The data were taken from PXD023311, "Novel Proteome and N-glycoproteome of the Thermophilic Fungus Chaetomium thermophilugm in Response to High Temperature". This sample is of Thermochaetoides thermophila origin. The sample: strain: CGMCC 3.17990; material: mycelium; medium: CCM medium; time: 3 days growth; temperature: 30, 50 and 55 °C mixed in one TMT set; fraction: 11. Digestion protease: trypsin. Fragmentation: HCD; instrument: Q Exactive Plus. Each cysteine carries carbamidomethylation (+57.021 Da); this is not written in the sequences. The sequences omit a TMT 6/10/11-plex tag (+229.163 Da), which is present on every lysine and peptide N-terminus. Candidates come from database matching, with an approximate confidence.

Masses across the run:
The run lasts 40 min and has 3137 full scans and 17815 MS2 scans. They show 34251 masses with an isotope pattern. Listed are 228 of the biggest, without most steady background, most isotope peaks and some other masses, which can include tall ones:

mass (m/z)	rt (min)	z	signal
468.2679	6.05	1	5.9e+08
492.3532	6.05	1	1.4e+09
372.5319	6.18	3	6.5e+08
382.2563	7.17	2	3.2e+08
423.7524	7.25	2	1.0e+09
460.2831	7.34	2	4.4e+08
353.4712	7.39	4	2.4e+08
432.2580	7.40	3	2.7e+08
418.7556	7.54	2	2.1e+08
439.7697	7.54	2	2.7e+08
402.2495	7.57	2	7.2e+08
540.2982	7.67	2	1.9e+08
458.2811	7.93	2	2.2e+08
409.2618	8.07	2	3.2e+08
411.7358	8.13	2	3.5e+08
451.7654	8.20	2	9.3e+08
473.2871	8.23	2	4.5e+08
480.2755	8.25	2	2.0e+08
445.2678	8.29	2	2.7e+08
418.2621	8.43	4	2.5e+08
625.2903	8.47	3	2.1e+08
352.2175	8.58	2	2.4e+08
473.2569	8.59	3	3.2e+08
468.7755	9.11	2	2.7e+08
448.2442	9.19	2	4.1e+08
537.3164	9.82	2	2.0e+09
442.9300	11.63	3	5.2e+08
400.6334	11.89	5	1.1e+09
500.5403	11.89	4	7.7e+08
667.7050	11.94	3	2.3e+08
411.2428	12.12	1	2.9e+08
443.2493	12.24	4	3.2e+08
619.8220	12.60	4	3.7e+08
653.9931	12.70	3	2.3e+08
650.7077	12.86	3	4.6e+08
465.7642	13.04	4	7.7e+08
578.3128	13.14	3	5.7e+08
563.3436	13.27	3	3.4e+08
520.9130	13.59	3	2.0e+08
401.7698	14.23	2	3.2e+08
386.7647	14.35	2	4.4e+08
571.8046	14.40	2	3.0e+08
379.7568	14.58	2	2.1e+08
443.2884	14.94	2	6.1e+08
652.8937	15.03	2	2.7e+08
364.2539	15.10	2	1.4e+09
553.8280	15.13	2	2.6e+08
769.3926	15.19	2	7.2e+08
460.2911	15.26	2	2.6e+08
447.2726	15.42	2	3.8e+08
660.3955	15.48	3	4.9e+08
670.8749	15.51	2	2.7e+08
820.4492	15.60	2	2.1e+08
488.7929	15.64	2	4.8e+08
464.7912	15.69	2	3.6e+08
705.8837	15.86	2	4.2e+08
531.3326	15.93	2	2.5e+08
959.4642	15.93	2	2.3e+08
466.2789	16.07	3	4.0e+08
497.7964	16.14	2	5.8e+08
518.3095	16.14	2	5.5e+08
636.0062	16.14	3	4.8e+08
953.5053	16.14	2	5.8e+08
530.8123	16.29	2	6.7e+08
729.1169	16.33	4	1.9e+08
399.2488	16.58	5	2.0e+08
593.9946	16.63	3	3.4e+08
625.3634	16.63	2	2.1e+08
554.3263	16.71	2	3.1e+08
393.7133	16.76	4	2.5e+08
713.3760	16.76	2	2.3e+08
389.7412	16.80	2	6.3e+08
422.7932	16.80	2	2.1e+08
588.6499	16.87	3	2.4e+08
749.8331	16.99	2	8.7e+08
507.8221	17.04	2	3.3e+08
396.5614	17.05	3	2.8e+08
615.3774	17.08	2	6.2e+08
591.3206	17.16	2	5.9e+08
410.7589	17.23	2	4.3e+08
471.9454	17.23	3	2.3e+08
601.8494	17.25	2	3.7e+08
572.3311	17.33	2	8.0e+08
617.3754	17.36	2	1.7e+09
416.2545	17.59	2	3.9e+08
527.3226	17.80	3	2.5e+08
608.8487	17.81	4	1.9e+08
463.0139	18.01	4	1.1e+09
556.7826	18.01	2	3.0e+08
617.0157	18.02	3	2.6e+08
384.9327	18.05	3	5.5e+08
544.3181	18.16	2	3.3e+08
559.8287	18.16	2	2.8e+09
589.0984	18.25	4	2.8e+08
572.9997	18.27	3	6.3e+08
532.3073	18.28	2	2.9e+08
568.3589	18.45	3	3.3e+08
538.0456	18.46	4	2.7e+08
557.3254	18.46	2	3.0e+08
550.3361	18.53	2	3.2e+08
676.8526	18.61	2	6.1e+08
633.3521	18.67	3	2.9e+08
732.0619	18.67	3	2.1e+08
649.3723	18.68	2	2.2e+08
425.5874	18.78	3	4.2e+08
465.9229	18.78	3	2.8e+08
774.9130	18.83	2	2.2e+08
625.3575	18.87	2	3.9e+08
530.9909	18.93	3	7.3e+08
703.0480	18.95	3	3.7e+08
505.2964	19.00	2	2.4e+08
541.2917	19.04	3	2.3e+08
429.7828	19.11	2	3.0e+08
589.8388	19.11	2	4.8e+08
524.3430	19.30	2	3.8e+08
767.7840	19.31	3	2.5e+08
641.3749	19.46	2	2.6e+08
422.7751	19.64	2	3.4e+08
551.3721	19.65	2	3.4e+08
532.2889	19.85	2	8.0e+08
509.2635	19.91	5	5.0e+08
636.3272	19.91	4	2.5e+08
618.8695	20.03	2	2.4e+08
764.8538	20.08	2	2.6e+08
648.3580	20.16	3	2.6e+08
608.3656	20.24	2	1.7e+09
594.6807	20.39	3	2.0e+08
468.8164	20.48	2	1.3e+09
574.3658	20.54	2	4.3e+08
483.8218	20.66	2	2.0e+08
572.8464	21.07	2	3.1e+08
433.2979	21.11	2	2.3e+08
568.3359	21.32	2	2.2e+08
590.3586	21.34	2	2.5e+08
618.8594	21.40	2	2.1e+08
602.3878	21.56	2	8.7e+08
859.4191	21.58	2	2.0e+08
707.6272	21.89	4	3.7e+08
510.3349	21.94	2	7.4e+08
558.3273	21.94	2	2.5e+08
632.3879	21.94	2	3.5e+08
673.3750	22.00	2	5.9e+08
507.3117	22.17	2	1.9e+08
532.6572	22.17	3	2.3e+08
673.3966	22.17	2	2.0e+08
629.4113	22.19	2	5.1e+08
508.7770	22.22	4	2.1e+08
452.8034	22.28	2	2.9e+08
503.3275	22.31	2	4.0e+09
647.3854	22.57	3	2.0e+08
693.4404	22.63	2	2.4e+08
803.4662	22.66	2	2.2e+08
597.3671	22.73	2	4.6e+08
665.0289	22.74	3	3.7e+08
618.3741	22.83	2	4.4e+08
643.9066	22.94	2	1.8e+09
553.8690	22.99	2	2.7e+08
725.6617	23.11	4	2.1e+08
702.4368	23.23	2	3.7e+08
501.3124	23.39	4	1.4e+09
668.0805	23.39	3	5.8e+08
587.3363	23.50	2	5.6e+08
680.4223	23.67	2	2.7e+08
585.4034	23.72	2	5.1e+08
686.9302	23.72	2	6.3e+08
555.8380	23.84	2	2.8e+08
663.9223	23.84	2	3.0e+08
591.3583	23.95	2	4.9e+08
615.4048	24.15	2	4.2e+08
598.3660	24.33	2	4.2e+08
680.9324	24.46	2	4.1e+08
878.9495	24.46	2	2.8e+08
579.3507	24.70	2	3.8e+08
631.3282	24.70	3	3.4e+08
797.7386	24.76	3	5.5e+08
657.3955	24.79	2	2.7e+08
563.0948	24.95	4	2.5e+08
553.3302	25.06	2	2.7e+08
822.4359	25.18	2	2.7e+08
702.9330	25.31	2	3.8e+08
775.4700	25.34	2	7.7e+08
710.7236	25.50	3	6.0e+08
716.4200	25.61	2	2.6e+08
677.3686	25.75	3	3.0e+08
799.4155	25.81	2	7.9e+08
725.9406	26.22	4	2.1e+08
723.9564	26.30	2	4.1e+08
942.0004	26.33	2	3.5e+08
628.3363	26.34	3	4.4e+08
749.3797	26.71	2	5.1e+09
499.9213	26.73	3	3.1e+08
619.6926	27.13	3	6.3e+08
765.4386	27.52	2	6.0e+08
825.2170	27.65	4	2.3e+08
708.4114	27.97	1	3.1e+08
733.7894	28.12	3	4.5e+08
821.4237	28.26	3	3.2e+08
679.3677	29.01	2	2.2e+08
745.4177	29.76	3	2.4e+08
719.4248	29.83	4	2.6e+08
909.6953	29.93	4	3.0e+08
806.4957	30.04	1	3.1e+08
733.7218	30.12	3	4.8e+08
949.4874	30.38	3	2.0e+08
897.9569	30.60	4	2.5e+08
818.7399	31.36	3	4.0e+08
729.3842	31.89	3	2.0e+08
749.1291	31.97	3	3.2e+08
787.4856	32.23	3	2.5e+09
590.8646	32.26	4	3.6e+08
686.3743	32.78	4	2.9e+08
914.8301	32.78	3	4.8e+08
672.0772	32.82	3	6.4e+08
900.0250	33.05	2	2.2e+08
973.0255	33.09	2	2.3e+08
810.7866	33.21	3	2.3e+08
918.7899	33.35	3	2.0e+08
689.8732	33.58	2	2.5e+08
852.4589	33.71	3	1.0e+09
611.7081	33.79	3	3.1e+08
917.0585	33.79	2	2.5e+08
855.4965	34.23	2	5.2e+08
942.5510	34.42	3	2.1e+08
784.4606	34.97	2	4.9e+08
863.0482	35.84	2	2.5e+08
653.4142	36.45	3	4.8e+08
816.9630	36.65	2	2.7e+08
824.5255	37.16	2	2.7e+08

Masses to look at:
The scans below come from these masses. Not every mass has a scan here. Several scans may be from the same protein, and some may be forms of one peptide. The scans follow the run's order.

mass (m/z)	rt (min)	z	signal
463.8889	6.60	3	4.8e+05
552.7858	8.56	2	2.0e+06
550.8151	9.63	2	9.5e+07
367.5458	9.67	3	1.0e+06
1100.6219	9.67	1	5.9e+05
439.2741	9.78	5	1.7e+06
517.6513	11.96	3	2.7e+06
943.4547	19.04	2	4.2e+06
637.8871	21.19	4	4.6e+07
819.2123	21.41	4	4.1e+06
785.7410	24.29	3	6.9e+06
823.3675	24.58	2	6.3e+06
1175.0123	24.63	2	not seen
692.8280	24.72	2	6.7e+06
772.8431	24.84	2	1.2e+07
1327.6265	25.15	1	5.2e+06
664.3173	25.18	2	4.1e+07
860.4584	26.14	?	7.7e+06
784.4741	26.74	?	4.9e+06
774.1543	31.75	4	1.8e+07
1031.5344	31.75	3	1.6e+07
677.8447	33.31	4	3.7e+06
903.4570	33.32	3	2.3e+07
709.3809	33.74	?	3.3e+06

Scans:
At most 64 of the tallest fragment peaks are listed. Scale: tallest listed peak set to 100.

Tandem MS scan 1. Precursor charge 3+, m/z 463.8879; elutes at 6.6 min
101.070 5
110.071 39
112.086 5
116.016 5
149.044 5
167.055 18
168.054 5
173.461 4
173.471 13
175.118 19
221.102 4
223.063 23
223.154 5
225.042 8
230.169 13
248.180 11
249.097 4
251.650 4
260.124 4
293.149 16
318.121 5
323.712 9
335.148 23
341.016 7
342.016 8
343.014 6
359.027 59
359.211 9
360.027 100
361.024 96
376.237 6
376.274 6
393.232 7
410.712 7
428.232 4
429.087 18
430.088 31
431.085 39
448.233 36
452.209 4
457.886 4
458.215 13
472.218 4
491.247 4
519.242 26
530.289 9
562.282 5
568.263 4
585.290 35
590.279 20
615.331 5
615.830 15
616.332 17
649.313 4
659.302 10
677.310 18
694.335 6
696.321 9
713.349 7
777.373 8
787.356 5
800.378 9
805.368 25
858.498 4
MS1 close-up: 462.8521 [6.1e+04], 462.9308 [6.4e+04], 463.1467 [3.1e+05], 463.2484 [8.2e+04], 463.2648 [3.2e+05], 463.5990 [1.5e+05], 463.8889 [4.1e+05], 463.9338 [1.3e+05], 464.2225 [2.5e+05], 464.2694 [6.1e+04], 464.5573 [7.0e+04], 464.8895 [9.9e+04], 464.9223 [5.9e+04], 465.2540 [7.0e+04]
Hits: {"ECASQHICR": "high"}
Protein: Protein kinase domain-containing protein (CTHT_0070670, G0SHN5, Chaetomium thermophilum)
Peak labels:
101.07: imm(Q)
110.07: imm(H)
112.09: imm(R-17)
175.12: y1
230.17: tag ion
293.15: y4^2
318.12: y2-17
335.15: y2
359.21: b1
448.23: y3
457.89: precursor-18^3
458.22: precursor-17^3
491.25: a2
519.24: b2
562.28: a3
568.26: y4-17
585.29: y4
590.28: b3
649.31: a4
659.30: b4-18
677.31: b4
696.32: y5-17
713.35: y5
777.37: a5
787.36: b5-18
800.38: y6
805.37: b5

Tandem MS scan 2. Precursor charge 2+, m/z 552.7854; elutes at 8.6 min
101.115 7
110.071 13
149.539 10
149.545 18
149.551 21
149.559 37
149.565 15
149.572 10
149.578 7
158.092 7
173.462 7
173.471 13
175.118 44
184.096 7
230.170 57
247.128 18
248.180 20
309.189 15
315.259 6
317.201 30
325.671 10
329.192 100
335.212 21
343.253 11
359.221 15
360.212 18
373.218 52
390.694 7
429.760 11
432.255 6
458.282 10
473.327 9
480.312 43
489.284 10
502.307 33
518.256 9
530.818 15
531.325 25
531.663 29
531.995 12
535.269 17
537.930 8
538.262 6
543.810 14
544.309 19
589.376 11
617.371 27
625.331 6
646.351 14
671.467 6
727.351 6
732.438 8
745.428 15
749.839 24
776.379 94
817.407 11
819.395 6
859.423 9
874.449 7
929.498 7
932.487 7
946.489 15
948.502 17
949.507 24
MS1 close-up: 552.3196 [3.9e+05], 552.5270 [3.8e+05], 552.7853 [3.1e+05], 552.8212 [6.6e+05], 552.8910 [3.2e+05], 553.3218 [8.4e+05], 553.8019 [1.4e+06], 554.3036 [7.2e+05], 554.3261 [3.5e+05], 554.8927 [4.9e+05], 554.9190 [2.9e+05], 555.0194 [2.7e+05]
Hits: {"ACTVDPGR": "medium"}
Protein: Palmitoyltransferase PFA4 (PFA4, G0SCX0, Chaetomium thermophilum), if the peptide is right
Peak labels:
158.09: y1-17
175.12: y1
230.17: tag ion
329.19: y3
776.38: b5

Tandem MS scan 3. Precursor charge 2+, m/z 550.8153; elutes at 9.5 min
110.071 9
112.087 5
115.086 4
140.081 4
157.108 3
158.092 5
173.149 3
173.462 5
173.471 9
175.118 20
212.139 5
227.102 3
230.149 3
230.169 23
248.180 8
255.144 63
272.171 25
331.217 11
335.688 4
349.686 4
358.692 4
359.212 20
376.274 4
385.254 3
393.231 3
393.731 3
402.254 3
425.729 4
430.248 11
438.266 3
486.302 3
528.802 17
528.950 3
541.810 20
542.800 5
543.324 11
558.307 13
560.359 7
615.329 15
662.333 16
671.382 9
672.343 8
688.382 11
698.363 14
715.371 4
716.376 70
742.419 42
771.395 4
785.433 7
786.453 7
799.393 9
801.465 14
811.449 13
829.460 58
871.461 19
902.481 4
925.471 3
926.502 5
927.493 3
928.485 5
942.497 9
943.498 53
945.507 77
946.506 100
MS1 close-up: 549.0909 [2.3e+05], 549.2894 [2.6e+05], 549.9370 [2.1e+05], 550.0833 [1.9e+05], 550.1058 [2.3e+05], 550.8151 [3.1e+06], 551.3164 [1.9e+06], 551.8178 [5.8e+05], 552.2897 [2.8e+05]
Hits: {"EAQGTIPR": "high"}
Protein: NADH dehydrogenase-like protein (CTHT_0014320, G0S1P3, Chaetomium thermophilum)
Peak labels:
112.09: imm(R-17)
157.11: y1-18
158.09: y1-17
175.12: y1
230.17: tag ion
255.14: y2-17
272.17: y2
331.22: a1
359.21: b1
385.25: y3
402.25: a2
430.25: b2
486.30: y4
541.81: precursor-18^2
543.32: y5
558.31: b3
615.33: b4
671.38: y6
688.38: a5
698.36: b5-18
716.38: b5
742.42: y7
801.47: a6
811.45: b6-18
829.46: b6

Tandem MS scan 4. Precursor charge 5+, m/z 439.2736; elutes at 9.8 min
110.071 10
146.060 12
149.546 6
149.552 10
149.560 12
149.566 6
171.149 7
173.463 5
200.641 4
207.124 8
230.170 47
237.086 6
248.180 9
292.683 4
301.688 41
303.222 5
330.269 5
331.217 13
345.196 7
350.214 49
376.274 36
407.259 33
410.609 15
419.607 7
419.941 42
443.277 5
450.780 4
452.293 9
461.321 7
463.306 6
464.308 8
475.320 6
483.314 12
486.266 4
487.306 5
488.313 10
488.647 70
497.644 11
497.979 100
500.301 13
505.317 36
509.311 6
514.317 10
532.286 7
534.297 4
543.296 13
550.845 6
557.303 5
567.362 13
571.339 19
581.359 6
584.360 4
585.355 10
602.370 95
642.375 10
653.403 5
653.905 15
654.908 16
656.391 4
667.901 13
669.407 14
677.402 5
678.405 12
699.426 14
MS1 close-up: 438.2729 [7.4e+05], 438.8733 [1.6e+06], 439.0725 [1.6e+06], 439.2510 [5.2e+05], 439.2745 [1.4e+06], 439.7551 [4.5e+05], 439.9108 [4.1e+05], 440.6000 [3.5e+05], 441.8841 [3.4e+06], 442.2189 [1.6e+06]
Hits: {"TPDKKPHPPEK selected as M+2": "high"}
Protein: Uncharacterized protein (CTHT_0055160, G0SBX7, Chaetomium thermophilum)
Peak labels:
110.07: imm(H)
230.17: tag ion
292.68: y3-18^2
301.69: y3^2
303.22: a1
331.22: b1
350.21: y4^2
376.27: y1
419.94: b5^3
450.78: b4^2
452.29: b6^3
487.31: y2-18
497.98: b7^3
505.32: y2
543.30: b3
584.36: y3-18
602.37: y3
699.43: y4

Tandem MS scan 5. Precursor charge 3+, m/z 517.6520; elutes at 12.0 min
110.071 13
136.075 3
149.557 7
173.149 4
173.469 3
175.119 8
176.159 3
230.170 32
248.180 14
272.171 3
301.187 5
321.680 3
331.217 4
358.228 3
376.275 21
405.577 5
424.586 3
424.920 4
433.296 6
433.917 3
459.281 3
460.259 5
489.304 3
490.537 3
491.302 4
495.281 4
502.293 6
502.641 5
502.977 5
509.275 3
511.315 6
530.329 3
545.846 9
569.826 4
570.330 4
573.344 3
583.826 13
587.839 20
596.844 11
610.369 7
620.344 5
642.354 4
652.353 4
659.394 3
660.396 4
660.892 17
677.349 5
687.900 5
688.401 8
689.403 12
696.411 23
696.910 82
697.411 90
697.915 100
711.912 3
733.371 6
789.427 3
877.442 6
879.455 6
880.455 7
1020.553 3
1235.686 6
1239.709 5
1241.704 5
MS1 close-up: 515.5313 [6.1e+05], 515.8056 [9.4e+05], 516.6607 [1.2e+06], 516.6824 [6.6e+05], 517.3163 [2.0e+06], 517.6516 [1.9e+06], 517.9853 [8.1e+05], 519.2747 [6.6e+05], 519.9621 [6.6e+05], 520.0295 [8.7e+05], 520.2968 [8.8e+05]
Hits: {"TELKEDK selected as M+1": "fairly high"}
Protein: Putative calcium-dependent phospholipid binding protein (CTHT_0008260, G0S004, Chaetomium thermophilum)
Peak labels:
230.17: tag ion
331.22: b1
376.28: y1
460.26: b2
489.30: y4^2
491.30: y2
511.32: precursor-18^3
530.33: b5^2
545.85: y5^2
573.34: b3
587.84: b6^2
610.37: y6^2
620.34: y3

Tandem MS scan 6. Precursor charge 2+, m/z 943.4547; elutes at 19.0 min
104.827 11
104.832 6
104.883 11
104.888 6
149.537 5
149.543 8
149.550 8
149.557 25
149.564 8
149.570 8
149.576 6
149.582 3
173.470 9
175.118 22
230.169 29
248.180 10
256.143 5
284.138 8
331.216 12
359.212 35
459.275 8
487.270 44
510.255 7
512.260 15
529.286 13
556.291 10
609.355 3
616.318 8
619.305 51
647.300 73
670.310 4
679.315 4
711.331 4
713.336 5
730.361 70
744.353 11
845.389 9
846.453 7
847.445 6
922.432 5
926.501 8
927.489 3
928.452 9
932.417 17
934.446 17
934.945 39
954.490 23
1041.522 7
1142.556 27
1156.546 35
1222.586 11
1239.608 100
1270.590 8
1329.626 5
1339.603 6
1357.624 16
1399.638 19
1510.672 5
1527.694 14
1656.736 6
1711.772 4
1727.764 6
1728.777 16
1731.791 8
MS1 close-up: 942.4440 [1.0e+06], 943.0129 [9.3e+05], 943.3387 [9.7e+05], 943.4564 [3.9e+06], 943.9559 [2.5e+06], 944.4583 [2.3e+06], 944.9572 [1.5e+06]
Hits: {"EQCPPISDNSPWAR": "high"}
Protein: Mating factor A secretion protein STE6-like protein (CTHT_0039760, G0S4D2, Chaetomium thermophilum)
Peak labels:
175.12: y1
230.17: tag ion
256.14: internal-PW-28
284.14: internal-PW
331.22: a1
359.21: b1
459.28: a2
487.27: b2
510.26: internal-PPISD
512.26: y4-17
529.29: y4
616.32: y5
619.31: a3
647.30: b3
713.34: y6-17
730.36: y6
744.35: b4
845.39: y7
932.42: y8
934.45: precursor-18^2
934.95: precursor-17^2
954.49: b6
1041.52: b7
1142.56: y10
1156.55: b8
1222.59: y11-17
1239.61: y11
1270.59: b9
1329.63: a10
1339.60: b10-18
1357.62: b10
1399.64: y12
1510.67: y13-17
1527.69: y13

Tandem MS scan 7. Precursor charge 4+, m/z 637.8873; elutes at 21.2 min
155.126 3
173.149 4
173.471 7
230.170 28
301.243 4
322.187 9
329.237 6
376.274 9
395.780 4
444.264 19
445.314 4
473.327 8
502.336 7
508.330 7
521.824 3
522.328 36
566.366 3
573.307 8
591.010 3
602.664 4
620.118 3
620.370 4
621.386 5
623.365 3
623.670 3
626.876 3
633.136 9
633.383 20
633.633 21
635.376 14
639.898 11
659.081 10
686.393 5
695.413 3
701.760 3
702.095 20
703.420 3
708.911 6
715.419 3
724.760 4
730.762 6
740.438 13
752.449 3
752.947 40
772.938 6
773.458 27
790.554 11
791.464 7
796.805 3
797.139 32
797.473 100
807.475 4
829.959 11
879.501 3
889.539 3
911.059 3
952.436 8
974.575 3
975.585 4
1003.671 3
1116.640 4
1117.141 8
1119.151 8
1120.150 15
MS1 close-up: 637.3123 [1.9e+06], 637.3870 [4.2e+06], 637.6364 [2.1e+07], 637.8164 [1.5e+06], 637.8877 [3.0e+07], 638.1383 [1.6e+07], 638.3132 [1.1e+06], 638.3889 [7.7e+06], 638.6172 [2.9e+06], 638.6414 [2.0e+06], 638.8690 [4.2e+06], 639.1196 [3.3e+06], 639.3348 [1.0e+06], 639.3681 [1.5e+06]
Hits: unidentified

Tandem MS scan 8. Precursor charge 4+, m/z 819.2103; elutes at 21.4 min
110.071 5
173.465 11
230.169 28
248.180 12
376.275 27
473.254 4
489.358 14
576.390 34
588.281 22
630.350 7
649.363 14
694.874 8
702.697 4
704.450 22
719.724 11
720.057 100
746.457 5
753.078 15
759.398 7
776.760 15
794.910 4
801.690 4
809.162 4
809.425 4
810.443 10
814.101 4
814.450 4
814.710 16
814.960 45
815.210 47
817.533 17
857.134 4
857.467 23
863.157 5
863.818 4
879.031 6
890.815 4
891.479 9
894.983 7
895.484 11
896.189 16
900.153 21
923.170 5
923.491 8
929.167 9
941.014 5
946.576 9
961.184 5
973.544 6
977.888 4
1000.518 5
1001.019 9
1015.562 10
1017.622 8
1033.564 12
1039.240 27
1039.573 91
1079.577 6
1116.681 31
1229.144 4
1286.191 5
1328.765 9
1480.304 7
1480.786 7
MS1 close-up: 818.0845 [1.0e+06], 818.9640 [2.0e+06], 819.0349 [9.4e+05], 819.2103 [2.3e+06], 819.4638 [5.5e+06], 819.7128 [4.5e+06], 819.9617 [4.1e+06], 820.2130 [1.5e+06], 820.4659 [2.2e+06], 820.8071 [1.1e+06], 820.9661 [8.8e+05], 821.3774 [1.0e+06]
Hits: {"NEDVSQKEEAKPDVAELQSLK": "high"}
Protein: BTB domain-containing protein (CTHT_0050450, G0SD17, Chaetomium thermophilum)
Peak labels:
230.17: tag ion
376.28: y1
473.25: b2
489.36: y2
576.39: y3
588.28: b3
630.35: b7^2
649.36: b11^3
694.87: b8^2
704.45: y4
720.06: b13^3
753.08: b14^3
759.40: b9^2
776.76: b15^3
794.91: b10^2
814.71: precursor-18^4
814.96: precursor-17^4
815.21: precursor-17^4 M+1
817.53: y5
857.47: b17^3
879.03: y12^2
896.19: y18^3
900.15: b18^3
929.17: b19^3
946.58: y6
973.54: b11^2
1079.58: b13^2
1116.68: y8
1229.14: b16^2
1328.77: y10

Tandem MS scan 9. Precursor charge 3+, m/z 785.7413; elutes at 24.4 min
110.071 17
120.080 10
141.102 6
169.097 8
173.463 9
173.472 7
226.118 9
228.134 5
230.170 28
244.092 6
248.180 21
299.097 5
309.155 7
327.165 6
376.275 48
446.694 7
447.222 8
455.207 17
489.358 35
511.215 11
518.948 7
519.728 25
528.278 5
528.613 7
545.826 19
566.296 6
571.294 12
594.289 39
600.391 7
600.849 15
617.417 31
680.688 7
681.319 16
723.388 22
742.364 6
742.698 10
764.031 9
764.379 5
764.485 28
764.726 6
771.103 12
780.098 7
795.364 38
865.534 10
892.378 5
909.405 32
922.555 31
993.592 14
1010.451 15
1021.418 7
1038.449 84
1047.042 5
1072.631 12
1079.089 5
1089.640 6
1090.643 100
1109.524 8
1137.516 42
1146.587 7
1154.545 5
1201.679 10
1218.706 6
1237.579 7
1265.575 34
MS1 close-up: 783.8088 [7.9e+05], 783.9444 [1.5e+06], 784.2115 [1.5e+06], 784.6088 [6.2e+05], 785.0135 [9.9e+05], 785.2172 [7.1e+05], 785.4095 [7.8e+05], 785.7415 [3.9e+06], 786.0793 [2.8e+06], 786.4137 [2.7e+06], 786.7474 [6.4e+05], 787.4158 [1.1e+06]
Hits: {"CGFSNNEVQPAGTFQLK": "high"}
Protein: Zinc finger domain-containing protein (CTHT_0005220, G0RY32, Chaetomium thermophilum)
Peak labels:
120.08: imm(F)
141.10: internal-PA-28
169.10: internal-PA
226.12: internal-QP
228.13: internal-VQ
230.17: tag ion
244.09: internal-NE
327.17: internal-PAGT
376.28: y1
447.22: b2
489.36: y2
545.83: y8^2
566.30: a3
594.29: b3
600.39: y3-17
600.85: y9-18^2
617.42: y3
681.32: b4
764.49: y4
795.36: b5
865.53: y5
892.38: b6-17
909.41: b6
922.56: y6
993.59: y7
1010.45: a7
1021.42: b7-17
1038.45: b7
1072.63: y8-18
1090.64: y8
1109.52: a8
1137.52: b8
1201.68: y9-17
1218.71: y9
1237.58: a9
1265.58: b9

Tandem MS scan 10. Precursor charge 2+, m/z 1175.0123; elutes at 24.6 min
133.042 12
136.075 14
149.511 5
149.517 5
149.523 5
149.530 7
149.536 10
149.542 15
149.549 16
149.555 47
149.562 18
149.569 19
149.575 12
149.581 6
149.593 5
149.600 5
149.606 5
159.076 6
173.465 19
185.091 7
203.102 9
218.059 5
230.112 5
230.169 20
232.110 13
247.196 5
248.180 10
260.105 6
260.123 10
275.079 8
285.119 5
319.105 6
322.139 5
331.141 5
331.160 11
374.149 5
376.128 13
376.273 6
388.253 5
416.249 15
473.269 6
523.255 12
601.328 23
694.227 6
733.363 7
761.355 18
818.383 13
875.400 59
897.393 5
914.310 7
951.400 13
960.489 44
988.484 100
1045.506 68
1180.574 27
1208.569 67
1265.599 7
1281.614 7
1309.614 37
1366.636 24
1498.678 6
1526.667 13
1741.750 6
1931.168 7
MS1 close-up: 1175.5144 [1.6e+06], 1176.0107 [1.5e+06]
Hits: {"WGQCGGIGYTGCTNCVAGTT": "high"}
Protein: Glucanase (CTHT_0031000, G0S477, Chaetomium thermophilum)
Peak labels:
133.04: imm(C(cam))
136.08: imm(Y)
159.08: internal-TG
203.10: y2-18
218.06: internal-CG
230.11: internal-AGT
230.17: tag ion
232.11: internal-CV-28
260.11: internal-CV
260.12: y3-18
275.08: internal-NC
319.11: internal-TGC
322.14: internal-GYT
331.14: internal-CVA
331.16: y4-18
374.15: internal-NCV
376.13: internal-CTN
388.25: a1
416.25: b1
473.27: b2
601.33: b3
733.36: a4
761.36: b4
818.38: b5
875.40: b6
960.49: a7
988.48: b7
1045.51: b8
1180.57: a9
1208.57: b9
1281.61: a10
1309.61: b10
1366.64: b11
1498.68: a12
1526.67: b12
1741.75: b14

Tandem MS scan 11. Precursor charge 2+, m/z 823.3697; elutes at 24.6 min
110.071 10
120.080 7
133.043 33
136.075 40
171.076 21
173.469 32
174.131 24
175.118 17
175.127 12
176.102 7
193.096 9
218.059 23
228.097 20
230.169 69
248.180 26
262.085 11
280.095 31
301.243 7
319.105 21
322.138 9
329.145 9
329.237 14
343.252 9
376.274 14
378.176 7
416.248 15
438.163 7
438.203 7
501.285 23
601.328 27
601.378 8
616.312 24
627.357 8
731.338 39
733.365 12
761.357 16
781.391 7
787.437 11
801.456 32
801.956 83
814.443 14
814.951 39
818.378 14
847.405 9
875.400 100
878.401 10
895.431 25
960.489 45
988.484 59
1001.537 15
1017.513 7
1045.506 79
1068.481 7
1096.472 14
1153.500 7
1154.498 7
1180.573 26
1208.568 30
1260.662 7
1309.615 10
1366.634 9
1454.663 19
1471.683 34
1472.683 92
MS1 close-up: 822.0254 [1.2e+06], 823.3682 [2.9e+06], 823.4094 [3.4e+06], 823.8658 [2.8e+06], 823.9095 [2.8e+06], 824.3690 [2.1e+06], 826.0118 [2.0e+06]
Relative to scan 10, the neutral mass is about 703.29 Da lighter. Shared peaks include that scan's b4, b5, b6, b7, b8, b9, b10 and b11.
Hits: {"WGQCGGIGYTGCT": "high"}
Protein: Glucanase (CTHT_0031000, G0S477, Chaetomium thermophilum)
Peak labels:
133.04: imm(C(cam))
136.08: imm(Y)
230.17: tag ion
262.09: y2-18
280.10: y2
319.11: y3-18
322.14: internal-GYT
416.25: b1
438.16: y4
601.33: b3
733.37: a4
761.36: b4
818.38: b5
847.41: a6
875.40: b6
960.49: a7
988.48: b7
1017.51: a8
1045.51: b8
1180.57: a9
1208.57: b9
1309.62: b10
1366.63: b11

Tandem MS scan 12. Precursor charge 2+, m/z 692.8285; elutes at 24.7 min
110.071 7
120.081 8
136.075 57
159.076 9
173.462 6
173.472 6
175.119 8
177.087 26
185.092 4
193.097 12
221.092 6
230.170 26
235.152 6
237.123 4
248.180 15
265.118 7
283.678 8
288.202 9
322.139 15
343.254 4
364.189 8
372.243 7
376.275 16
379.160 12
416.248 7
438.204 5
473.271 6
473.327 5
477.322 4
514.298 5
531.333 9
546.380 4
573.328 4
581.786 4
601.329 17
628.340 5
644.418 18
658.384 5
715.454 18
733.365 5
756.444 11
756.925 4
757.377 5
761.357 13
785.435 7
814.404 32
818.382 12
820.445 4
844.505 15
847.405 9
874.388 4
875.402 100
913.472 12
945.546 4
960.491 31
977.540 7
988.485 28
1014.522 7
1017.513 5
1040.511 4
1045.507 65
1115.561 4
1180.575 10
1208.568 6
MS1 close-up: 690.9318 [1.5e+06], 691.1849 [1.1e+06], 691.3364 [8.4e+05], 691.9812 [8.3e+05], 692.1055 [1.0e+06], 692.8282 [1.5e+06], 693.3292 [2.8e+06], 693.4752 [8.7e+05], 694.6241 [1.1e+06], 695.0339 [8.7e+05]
Compared with scan 11, the neutral mass is about 261.08 Da lighter. Shared peaks include scan 11's b1, b3, b4, b5, b6, b7, b8 and b9. Moved by the same mass: that scan's y4 to 177.09 (y2 here).
Hits: {"WGQCGGIGYTG": "high"}
Protein: Glucanase (CTHT_0031000, G0S477, Chaetomium thermophilum)
Peak labels:
136.08: imm(Y)
159.08: y2-18
177.09: y2
193.10: internal-GY-28
221.09: internal-GY
230.17: tag ion
237.12: internal-YT-28
265.12: internal-YT
322.14: y3-18
379.16: y4-18
416.25: b1
473.27: b2
573.33: a3
601.33: b3
733.37: a4
761.36: b4
818.38: b5
847.41: a6
875.40: b6
960.49: a7
988.49: b7
1017.51: a8
1045.51: b8
1180.58: a9
1208.57: b9

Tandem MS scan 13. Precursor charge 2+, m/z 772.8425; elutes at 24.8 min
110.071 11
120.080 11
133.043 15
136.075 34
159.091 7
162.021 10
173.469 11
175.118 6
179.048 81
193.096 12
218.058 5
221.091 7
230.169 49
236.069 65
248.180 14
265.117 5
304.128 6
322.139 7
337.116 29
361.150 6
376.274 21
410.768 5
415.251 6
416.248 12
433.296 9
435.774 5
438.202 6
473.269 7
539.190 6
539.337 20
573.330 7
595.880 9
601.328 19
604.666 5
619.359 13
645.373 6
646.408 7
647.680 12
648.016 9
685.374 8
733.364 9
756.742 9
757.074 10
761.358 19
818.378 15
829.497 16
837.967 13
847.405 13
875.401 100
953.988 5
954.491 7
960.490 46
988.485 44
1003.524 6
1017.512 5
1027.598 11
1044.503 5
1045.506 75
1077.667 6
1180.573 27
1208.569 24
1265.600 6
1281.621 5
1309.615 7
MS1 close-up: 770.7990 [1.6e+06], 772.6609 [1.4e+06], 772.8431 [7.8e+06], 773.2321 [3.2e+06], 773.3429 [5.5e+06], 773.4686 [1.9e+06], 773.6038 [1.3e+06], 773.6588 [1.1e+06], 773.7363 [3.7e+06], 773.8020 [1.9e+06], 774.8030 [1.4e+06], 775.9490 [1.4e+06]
Compared with scan 11, this peptide measures about 101.05 Da lighter. The peaks in common include scan 11's b3, b4, b5, b6, b7, b8, b9 and b10. Moved by the same mass: scan 11's y4 to 337.12 (y3 here).
Hits: {"WGQCGGIGYTGC": "high"}
Protein: Glucanase (CTHT_0031000, G0S477, Chaetomium thermophilum)
Peak labels:
133.04: imm(C(cam))
136.08: imm(Y)
159.09: imm(W)
179.05: y1
193.10: internal-GY-28
218.06: y2-18
221.09: internal-GY
230.17: tag ion
236.07: y2
265.12: internal-YT
304.13: internal-GYT-18
322.14: internal-GYT
337.12: y3
416.25: b1
473.27: b2
539.19: y5-18
573.33: a3
601.33: b3
733.36: a4
761.36: b4
818.38: b5
847.41: a6
875.40: b6
960.49: a7
988.49: b7
1017.51: a8
1045.51: b8
1180.57: a9
1208.57: b9
1281.62: a10
1309.62: b10

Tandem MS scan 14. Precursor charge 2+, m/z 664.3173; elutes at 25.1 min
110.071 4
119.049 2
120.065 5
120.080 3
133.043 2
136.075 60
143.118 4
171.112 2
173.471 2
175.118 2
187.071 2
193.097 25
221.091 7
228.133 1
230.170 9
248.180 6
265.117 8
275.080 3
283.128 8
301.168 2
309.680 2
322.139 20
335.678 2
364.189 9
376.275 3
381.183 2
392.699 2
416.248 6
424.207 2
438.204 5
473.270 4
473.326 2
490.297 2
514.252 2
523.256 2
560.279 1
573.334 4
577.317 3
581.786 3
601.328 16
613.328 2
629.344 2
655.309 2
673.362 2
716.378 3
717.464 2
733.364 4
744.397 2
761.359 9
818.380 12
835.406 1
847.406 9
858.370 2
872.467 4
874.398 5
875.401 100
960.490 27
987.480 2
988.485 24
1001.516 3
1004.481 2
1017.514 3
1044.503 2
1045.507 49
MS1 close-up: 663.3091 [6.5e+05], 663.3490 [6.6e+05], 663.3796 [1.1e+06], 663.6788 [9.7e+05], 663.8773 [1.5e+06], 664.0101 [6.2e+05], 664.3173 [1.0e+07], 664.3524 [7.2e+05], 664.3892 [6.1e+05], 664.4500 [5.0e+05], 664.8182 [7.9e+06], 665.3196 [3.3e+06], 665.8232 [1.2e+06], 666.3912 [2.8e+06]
Against scan 12, the neutral mass is about 57.02 Da lighter. Recurring here: that scan's b1, b2, b3, b4, b5, b6, b7 and b8. Moved by the same mass: that scan's y2 to 120.07 (y1 here).
Hits: {"WGQCGGIGYT": "high"}
Protein: Glucanase (CTHT_0031000, G0S477, Chaetomium thermophilum)
Peak labels:
120.07: y1
133.04: imm(C(cam))
136.08: imm(Y)
143.12: internal-GI-28
171.11: internal-GI
193.10: internal-GY-28
221.09: internal-GY
228.13: internal-GGI
230.17: tag ion
265.12: y2-18
275.08: internal-CGG
283.13: y2
322.14: y3-18
416.25: b1
473.27: b2
573.33: a3
601.33: b3
655.31: precursor-18^2
733.36: a4
761.36: b4
818.38: b5
847.41: a6
858.37: b6-17
875.40: b6
960.49: a7
988.49: b7
1017.51: a8
1045.51: b8

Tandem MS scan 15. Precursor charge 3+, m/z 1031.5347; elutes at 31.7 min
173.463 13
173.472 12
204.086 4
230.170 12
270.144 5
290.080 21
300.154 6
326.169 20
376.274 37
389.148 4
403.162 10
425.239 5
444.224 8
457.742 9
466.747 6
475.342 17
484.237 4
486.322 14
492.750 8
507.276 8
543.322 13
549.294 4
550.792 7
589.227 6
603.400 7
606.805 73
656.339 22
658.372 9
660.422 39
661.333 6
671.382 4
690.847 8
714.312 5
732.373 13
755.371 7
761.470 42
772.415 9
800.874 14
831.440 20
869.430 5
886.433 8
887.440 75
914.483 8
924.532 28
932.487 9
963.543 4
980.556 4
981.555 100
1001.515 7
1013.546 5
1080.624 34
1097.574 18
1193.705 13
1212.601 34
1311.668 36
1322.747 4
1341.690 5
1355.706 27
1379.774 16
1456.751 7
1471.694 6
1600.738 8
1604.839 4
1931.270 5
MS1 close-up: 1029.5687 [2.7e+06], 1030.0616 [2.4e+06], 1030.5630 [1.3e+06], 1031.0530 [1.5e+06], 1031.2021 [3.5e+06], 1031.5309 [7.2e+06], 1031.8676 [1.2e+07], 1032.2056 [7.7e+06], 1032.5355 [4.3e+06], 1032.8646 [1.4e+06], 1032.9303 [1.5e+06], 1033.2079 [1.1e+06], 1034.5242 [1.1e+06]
Hits: {"DASSAAVTVSELQFTPASVMQAQPSALR selected as M+1": "fairly high"}
Protein: BTB domain-containing protein (CTHT_0050450, G0SD17, Chaetomium thermophilum)
Peak labels:
230.17: tag ion
492.75: y9-17^2
543.32: y5
550.79: y10^2
661.33: b5
671.38: y6
732.37: b6
831.44: b7
914.48: b8-18
932.49: b8
1001.52: y9
1013.55: b9-18
1355.71: y13
1456.75: y14

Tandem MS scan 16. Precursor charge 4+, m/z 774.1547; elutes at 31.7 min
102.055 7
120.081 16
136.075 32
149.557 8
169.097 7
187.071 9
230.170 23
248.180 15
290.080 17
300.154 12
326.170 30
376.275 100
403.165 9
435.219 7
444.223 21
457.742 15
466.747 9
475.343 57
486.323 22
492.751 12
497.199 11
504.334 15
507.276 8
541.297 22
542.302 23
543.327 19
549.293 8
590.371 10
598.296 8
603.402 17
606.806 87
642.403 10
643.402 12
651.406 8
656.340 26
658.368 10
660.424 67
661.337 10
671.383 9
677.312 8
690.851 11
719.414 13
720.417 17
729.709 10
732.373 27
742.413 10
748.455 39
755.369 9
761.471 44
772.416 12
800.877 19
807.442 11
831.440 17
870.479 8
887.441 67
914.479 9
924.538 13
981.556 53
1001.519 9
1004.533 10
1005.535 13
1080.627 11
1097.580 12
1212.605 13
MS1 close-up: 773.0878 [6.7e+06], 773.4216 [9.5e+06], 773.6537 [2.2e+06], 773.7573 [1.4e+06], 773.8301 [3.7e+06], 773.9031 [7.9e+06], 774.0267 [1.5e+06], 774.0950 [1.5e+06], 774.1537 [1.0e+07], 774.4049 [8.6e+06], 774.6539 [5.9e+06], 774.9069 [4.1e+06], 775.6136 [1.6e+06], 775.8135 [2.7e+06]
Hits: {"DASSAAVTVSELQFTPASVMQAQPSALR selected as M+2": "fairly high"}
Protein: BTB domain-containing protein (CTHT_0050450, G0SD17, Chaetomium thermophilum)
Peak labels:
102.06: imm(E)
120.08: imm(F)
230.17: tag ion
492.75: y9-17^2
543.33: y5
661.34: b5
671.38: y6
732.37: b6
742.41: y7
831.44: b7
870.48: y8
914.48: b8-18
1001.52: y9

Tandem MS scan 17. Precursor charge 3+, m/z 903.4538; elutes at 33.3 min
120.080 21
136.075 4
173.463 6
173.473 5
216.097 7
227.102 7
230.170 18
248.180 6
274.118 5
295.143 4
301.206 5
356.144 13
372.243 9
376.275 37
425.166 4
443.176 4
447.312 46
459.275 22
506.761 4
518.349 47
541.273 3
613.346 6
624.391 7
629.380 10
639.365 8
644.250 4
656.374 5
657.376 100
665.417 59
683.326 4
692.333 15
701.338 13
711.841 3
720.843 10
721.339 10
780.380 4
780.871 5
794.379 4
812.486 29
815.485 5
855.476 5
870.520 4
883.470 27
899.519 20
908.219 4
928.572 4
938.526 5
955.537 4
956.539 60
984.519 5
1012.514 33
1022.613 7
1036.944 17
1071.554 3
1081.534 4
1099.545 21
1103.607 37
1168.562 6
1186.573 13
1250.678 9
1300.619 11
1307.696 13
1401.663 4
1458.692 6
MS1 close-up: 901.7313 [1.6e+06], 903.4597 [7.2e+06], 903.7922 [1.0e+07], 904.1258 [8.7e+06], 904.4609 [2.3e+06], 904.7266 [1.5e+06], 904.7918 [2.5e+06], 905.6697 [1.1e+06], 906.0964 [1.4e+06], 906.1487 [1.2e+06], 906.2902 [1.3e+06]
Hits: {"AASPTPEESSNTGFFGSFFAAK": "high"}
Protein: Vacuolar protein sorting-associated protein 1 (CTHT_0061810, G0SFF0, Chaetomium thermophilum)
Peak labels:
120.08: imm(F)
216.10: internal-NT
227.10: internal-PE
230.17: tag ion
295.14: internal-FF
301.21: b1
356.14: internal-PEE
372.24: b2
376.28: y1
443.18: internal-PEES
447.31: y2
459.28: b3
518.35: y3
629.38: a5
639.37: b5-18
644.25: internal-PEESSN
657.38: b5
665.42: y4
812.49: y5
855.48: a7
883.47: b7
899.52: y6
938.53: y7-18
956.54: y7
984.52: a8
1012.51: b8
1071.55: a9
1081.53: b9-18
1099.55: b9
1103.61: y8
1168.56: b10-18
1186.57: b10
1250.68: y9
1300.62: b11
1307.70: y10
1401.66: b12
1458.69: b13

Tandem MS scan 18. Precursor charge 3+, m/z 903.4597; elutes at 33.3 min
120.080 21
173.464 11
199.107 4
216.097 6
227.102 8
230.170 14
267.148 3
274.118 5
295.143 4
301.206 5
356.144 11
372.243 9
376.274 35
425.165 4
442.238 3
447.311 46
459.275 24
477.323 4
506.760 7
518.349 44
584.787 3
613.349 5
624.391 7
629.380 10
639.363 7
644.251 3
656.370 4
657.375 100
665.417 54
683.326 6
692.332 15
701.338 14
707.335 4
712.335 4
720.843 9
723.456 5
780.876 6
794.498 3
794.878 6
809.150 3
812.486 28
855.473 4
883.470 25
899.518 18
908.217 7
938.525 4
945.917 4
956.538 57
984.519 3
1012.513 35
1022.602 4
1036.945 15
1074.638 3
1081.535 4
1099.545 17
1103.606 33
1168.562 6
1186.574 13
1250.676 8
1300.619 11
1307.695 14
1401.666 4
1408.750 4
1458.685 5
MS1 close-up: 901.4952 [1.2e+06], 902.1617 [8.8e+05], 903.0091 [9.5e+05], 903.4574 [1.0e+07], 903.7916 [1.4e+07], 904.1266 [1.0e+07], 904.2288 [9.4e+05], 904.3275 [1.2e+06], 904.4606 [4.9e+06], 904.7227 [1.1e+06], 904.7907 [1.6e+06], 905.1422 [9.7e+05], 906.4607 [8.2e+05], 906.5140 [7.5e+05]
The same precursor as scan 17 and at about the same time. The peaks in common include that scan's y3, y4, y5, y6, y7, y8, y9 and y10.
Hits: {"AASPTPEESSNTGFFGSFFAAK": "high"}
Protein: Vacuolar protein sorting-associated protein 1 (CTHT_0061810, G0SFF0, Chaetomium thermophilum)
Peak labels:
120.08: imm(F)
199.11: internal-PT
216.10: internal-NT
227.10: internal-PE
230.17: tag ion
267.15: internal-FF-28
295.14: internal-FF
301.21: b1
356.14: internal-PEE
372.24: b2
376.27: y1
447.31: y2
459.28: b3
518.35: y3
629.38: a5
639.36: b5-18
644.25: internal-PEESSN
657.38: b5
665.42: y4
812.49: y5
855.47: a7
883.47: b7
899.52: y6
938.53: y7-18
956.54: y7
984.52: a8
1012.51: b8
1081.54: b9-18
1099.55: b9
1103.61: y8
1168.56: b10-18
1186.57: b10
1250.68: y9
1300.62: b11
1307.70: y10
1401.67: b12
1408.75: y11
1458.69: b13

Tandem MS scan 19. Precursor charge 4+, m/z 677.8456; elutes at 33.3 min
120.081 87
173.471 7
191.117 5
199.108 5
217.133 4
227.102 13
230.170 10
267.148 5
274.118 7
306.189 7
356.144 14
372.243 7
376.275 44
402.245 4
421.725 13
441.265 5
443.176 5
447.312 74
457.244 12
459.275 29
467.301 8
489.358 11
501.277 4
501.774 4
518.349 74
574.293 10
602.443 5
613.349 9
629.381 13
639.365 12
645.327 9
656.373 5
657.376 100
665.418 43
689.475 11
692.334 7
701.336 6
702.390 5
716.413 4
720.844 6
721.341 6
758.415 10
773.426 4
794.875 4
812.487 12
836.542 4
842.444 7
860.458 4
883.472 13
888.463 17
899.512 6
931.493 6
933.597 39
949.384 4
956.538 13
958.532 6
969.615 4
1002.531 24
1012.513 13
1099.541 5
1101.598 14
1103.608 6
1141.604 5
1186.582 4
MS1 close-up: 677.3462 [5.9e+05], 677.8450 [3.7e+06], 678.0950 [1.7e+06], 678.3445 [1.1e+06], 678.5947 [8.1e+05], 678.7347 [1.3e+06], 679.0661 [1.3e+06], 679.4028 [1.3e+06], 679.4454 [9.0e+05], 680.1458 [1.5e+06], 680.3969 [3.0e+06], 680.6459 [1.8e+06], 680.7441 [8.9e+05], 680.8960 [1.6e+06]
The same neutral mass as scan 18, at another charge and at about the same time. Recurring here: that scan's y1, y2, y3, y4, y5, y6, y7 and y8.
Hits: {"AASPTPEESSNTGFFGSFFAAK": "high"}
Protein: Vacuolar protein sorting-associated protein 1 (CTHT_0061810, G0SFF0, Chaetomium thermophilum)
Peak labels:
120.08: imm(F)
199.11: internal-PT
227.10: internal-PE
230.17: tag ion
356.14: internal-PEE
372.24: b2
376.28: y1
441.27: b3-18
443.18: internal-PEES
447.31: y2
459.28: b3
518.35: y3
629.38: a5
639.37: b5-18
657.38: b5
665.42: y4
812.49: y5
883.47: b7
899.51: y6
956.54: y7
1012.51: b8
1099.54: b9
1103.61: y8
1186.58: b10
Likely also present: TELEASAAVPFSLLK (3+, m/z 678.73): y2 489.36, y3 602.44, y4 689.48, b4 702.39, b5 773.43, y5 836.54, b6 860.46, b7 931.49, y6 933.60, b8 1002.53, b9 1101.60

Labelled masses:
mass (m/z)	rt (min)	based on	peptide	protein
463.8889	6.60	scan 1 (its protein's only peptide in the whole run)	ECASQHICR	Protein kinase domain-containing protein (G0SHN5) (rests on one peptide)
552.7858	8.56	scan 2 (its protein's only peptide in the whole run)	ACTVDPGR (uncertain)	PFA4, if the peptide is right (rests on one peptide)
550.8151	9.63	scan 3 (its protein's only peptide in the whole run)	EAQGTIPR	NADH dehydrogenase-like protein (G0S1P3) (rests on one peptide)
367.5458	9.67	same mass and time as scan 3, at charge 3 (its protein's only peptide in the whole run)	EAQGTIPR	NADH dehydrogenase-like protein (G0S1P3) (rests on one peptide)
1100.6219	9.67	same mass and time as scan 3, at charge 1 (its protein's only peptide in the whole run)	EAQGTIPR	NADH dehydrogenase-like protein (G0S1P3) (rests on one peptide)
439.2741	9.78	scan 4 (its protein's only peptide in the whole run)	TPDKKPHPPEK selected as M+2	Uncharacterized protein (G0SBX7) (rests on one peptide)
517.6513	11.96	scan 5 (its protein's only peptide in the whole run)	TELKEDK selected as M+1	Putative calcium-dependent phospholipid binding protein (G0S004) (rests on one peptide)
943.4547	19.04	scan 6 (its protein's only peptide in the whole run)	EQCPPISDNSPWAR	Mating factor A secretion protein STE6-like protein (G0S4D2) (rests on one peptide)
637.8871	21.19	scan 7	not assigned	-
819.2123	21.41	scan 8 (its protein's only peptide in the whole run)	NEDVSQKEEAKPDVAELQSLK	BTB domain-containing protein (G0SD17) (rests on one peptide)
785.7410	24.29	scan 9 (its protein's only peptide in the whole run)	CGFSNNEVQPAGTFQLK	Zinc finger domain-containing protein (G0RY32) (rests on one peptide)
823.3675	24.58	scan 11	WGQCGGIGYTGCT	Glucanase (G0S477)
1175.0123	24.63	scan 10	WGQCGGIGYTGCTNCVAGTT	Glucanase (G0S477)
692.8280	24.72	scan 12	WGQCGGIGYTG	Glucanase (G0S477)
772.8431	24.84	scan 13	WGQCGGIGYTGC	Glucanase (G0S477)
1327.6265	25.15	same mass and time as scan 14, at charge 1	WGQCGGIGYT	Glucanase (G0S477)
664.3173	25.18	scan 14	WGQCGGIGYT	Glucanase (G0S477)
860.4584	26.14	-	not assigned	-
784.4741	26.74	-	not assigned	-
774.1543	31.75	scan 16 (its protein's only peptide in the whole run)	DASSAAVTVSELQFTPASVMQAQPSALR selected as M+2	BTB domain-containing protein (G0SD17) (rests on one peptide)
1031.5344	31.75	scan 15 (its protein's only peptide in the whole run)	DASSAAVTVSELQFTPASVMQAQPSALR selected as M+1	BTB domain-containing protein (G0SD17) (rests on one peptide)
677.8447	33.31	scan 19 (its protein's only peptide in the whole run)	AASPTPEESSNTGFFGSFFAAK	Vacuolar protein sorting-associated protein 1 (G0SFF0) (rests on one peptide)
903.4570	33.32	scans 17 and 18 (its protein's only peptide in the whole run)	AASPTPEESSNTGFFGSFFAAK	Vacuolar protein sorting-associated protein 1 (G0SFF0) (rests on one peptide)
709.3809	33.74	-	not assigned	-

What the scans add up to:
- Scans 8, 15 and 16: 2 peptides of BTB domain-containing protein (CTHT_0050450, G0SD17, Chaetomium thermophilum). These scans cover residues 799-826 and 894-914 of its 1169 residues.
- Scans 10, 11, 12, 13 and 14: 5 peptides of Glucanase (CTHT_0031000, G0S477, Chaetomium thermophilum). These scans cover residues 499-518 of its 530 residues.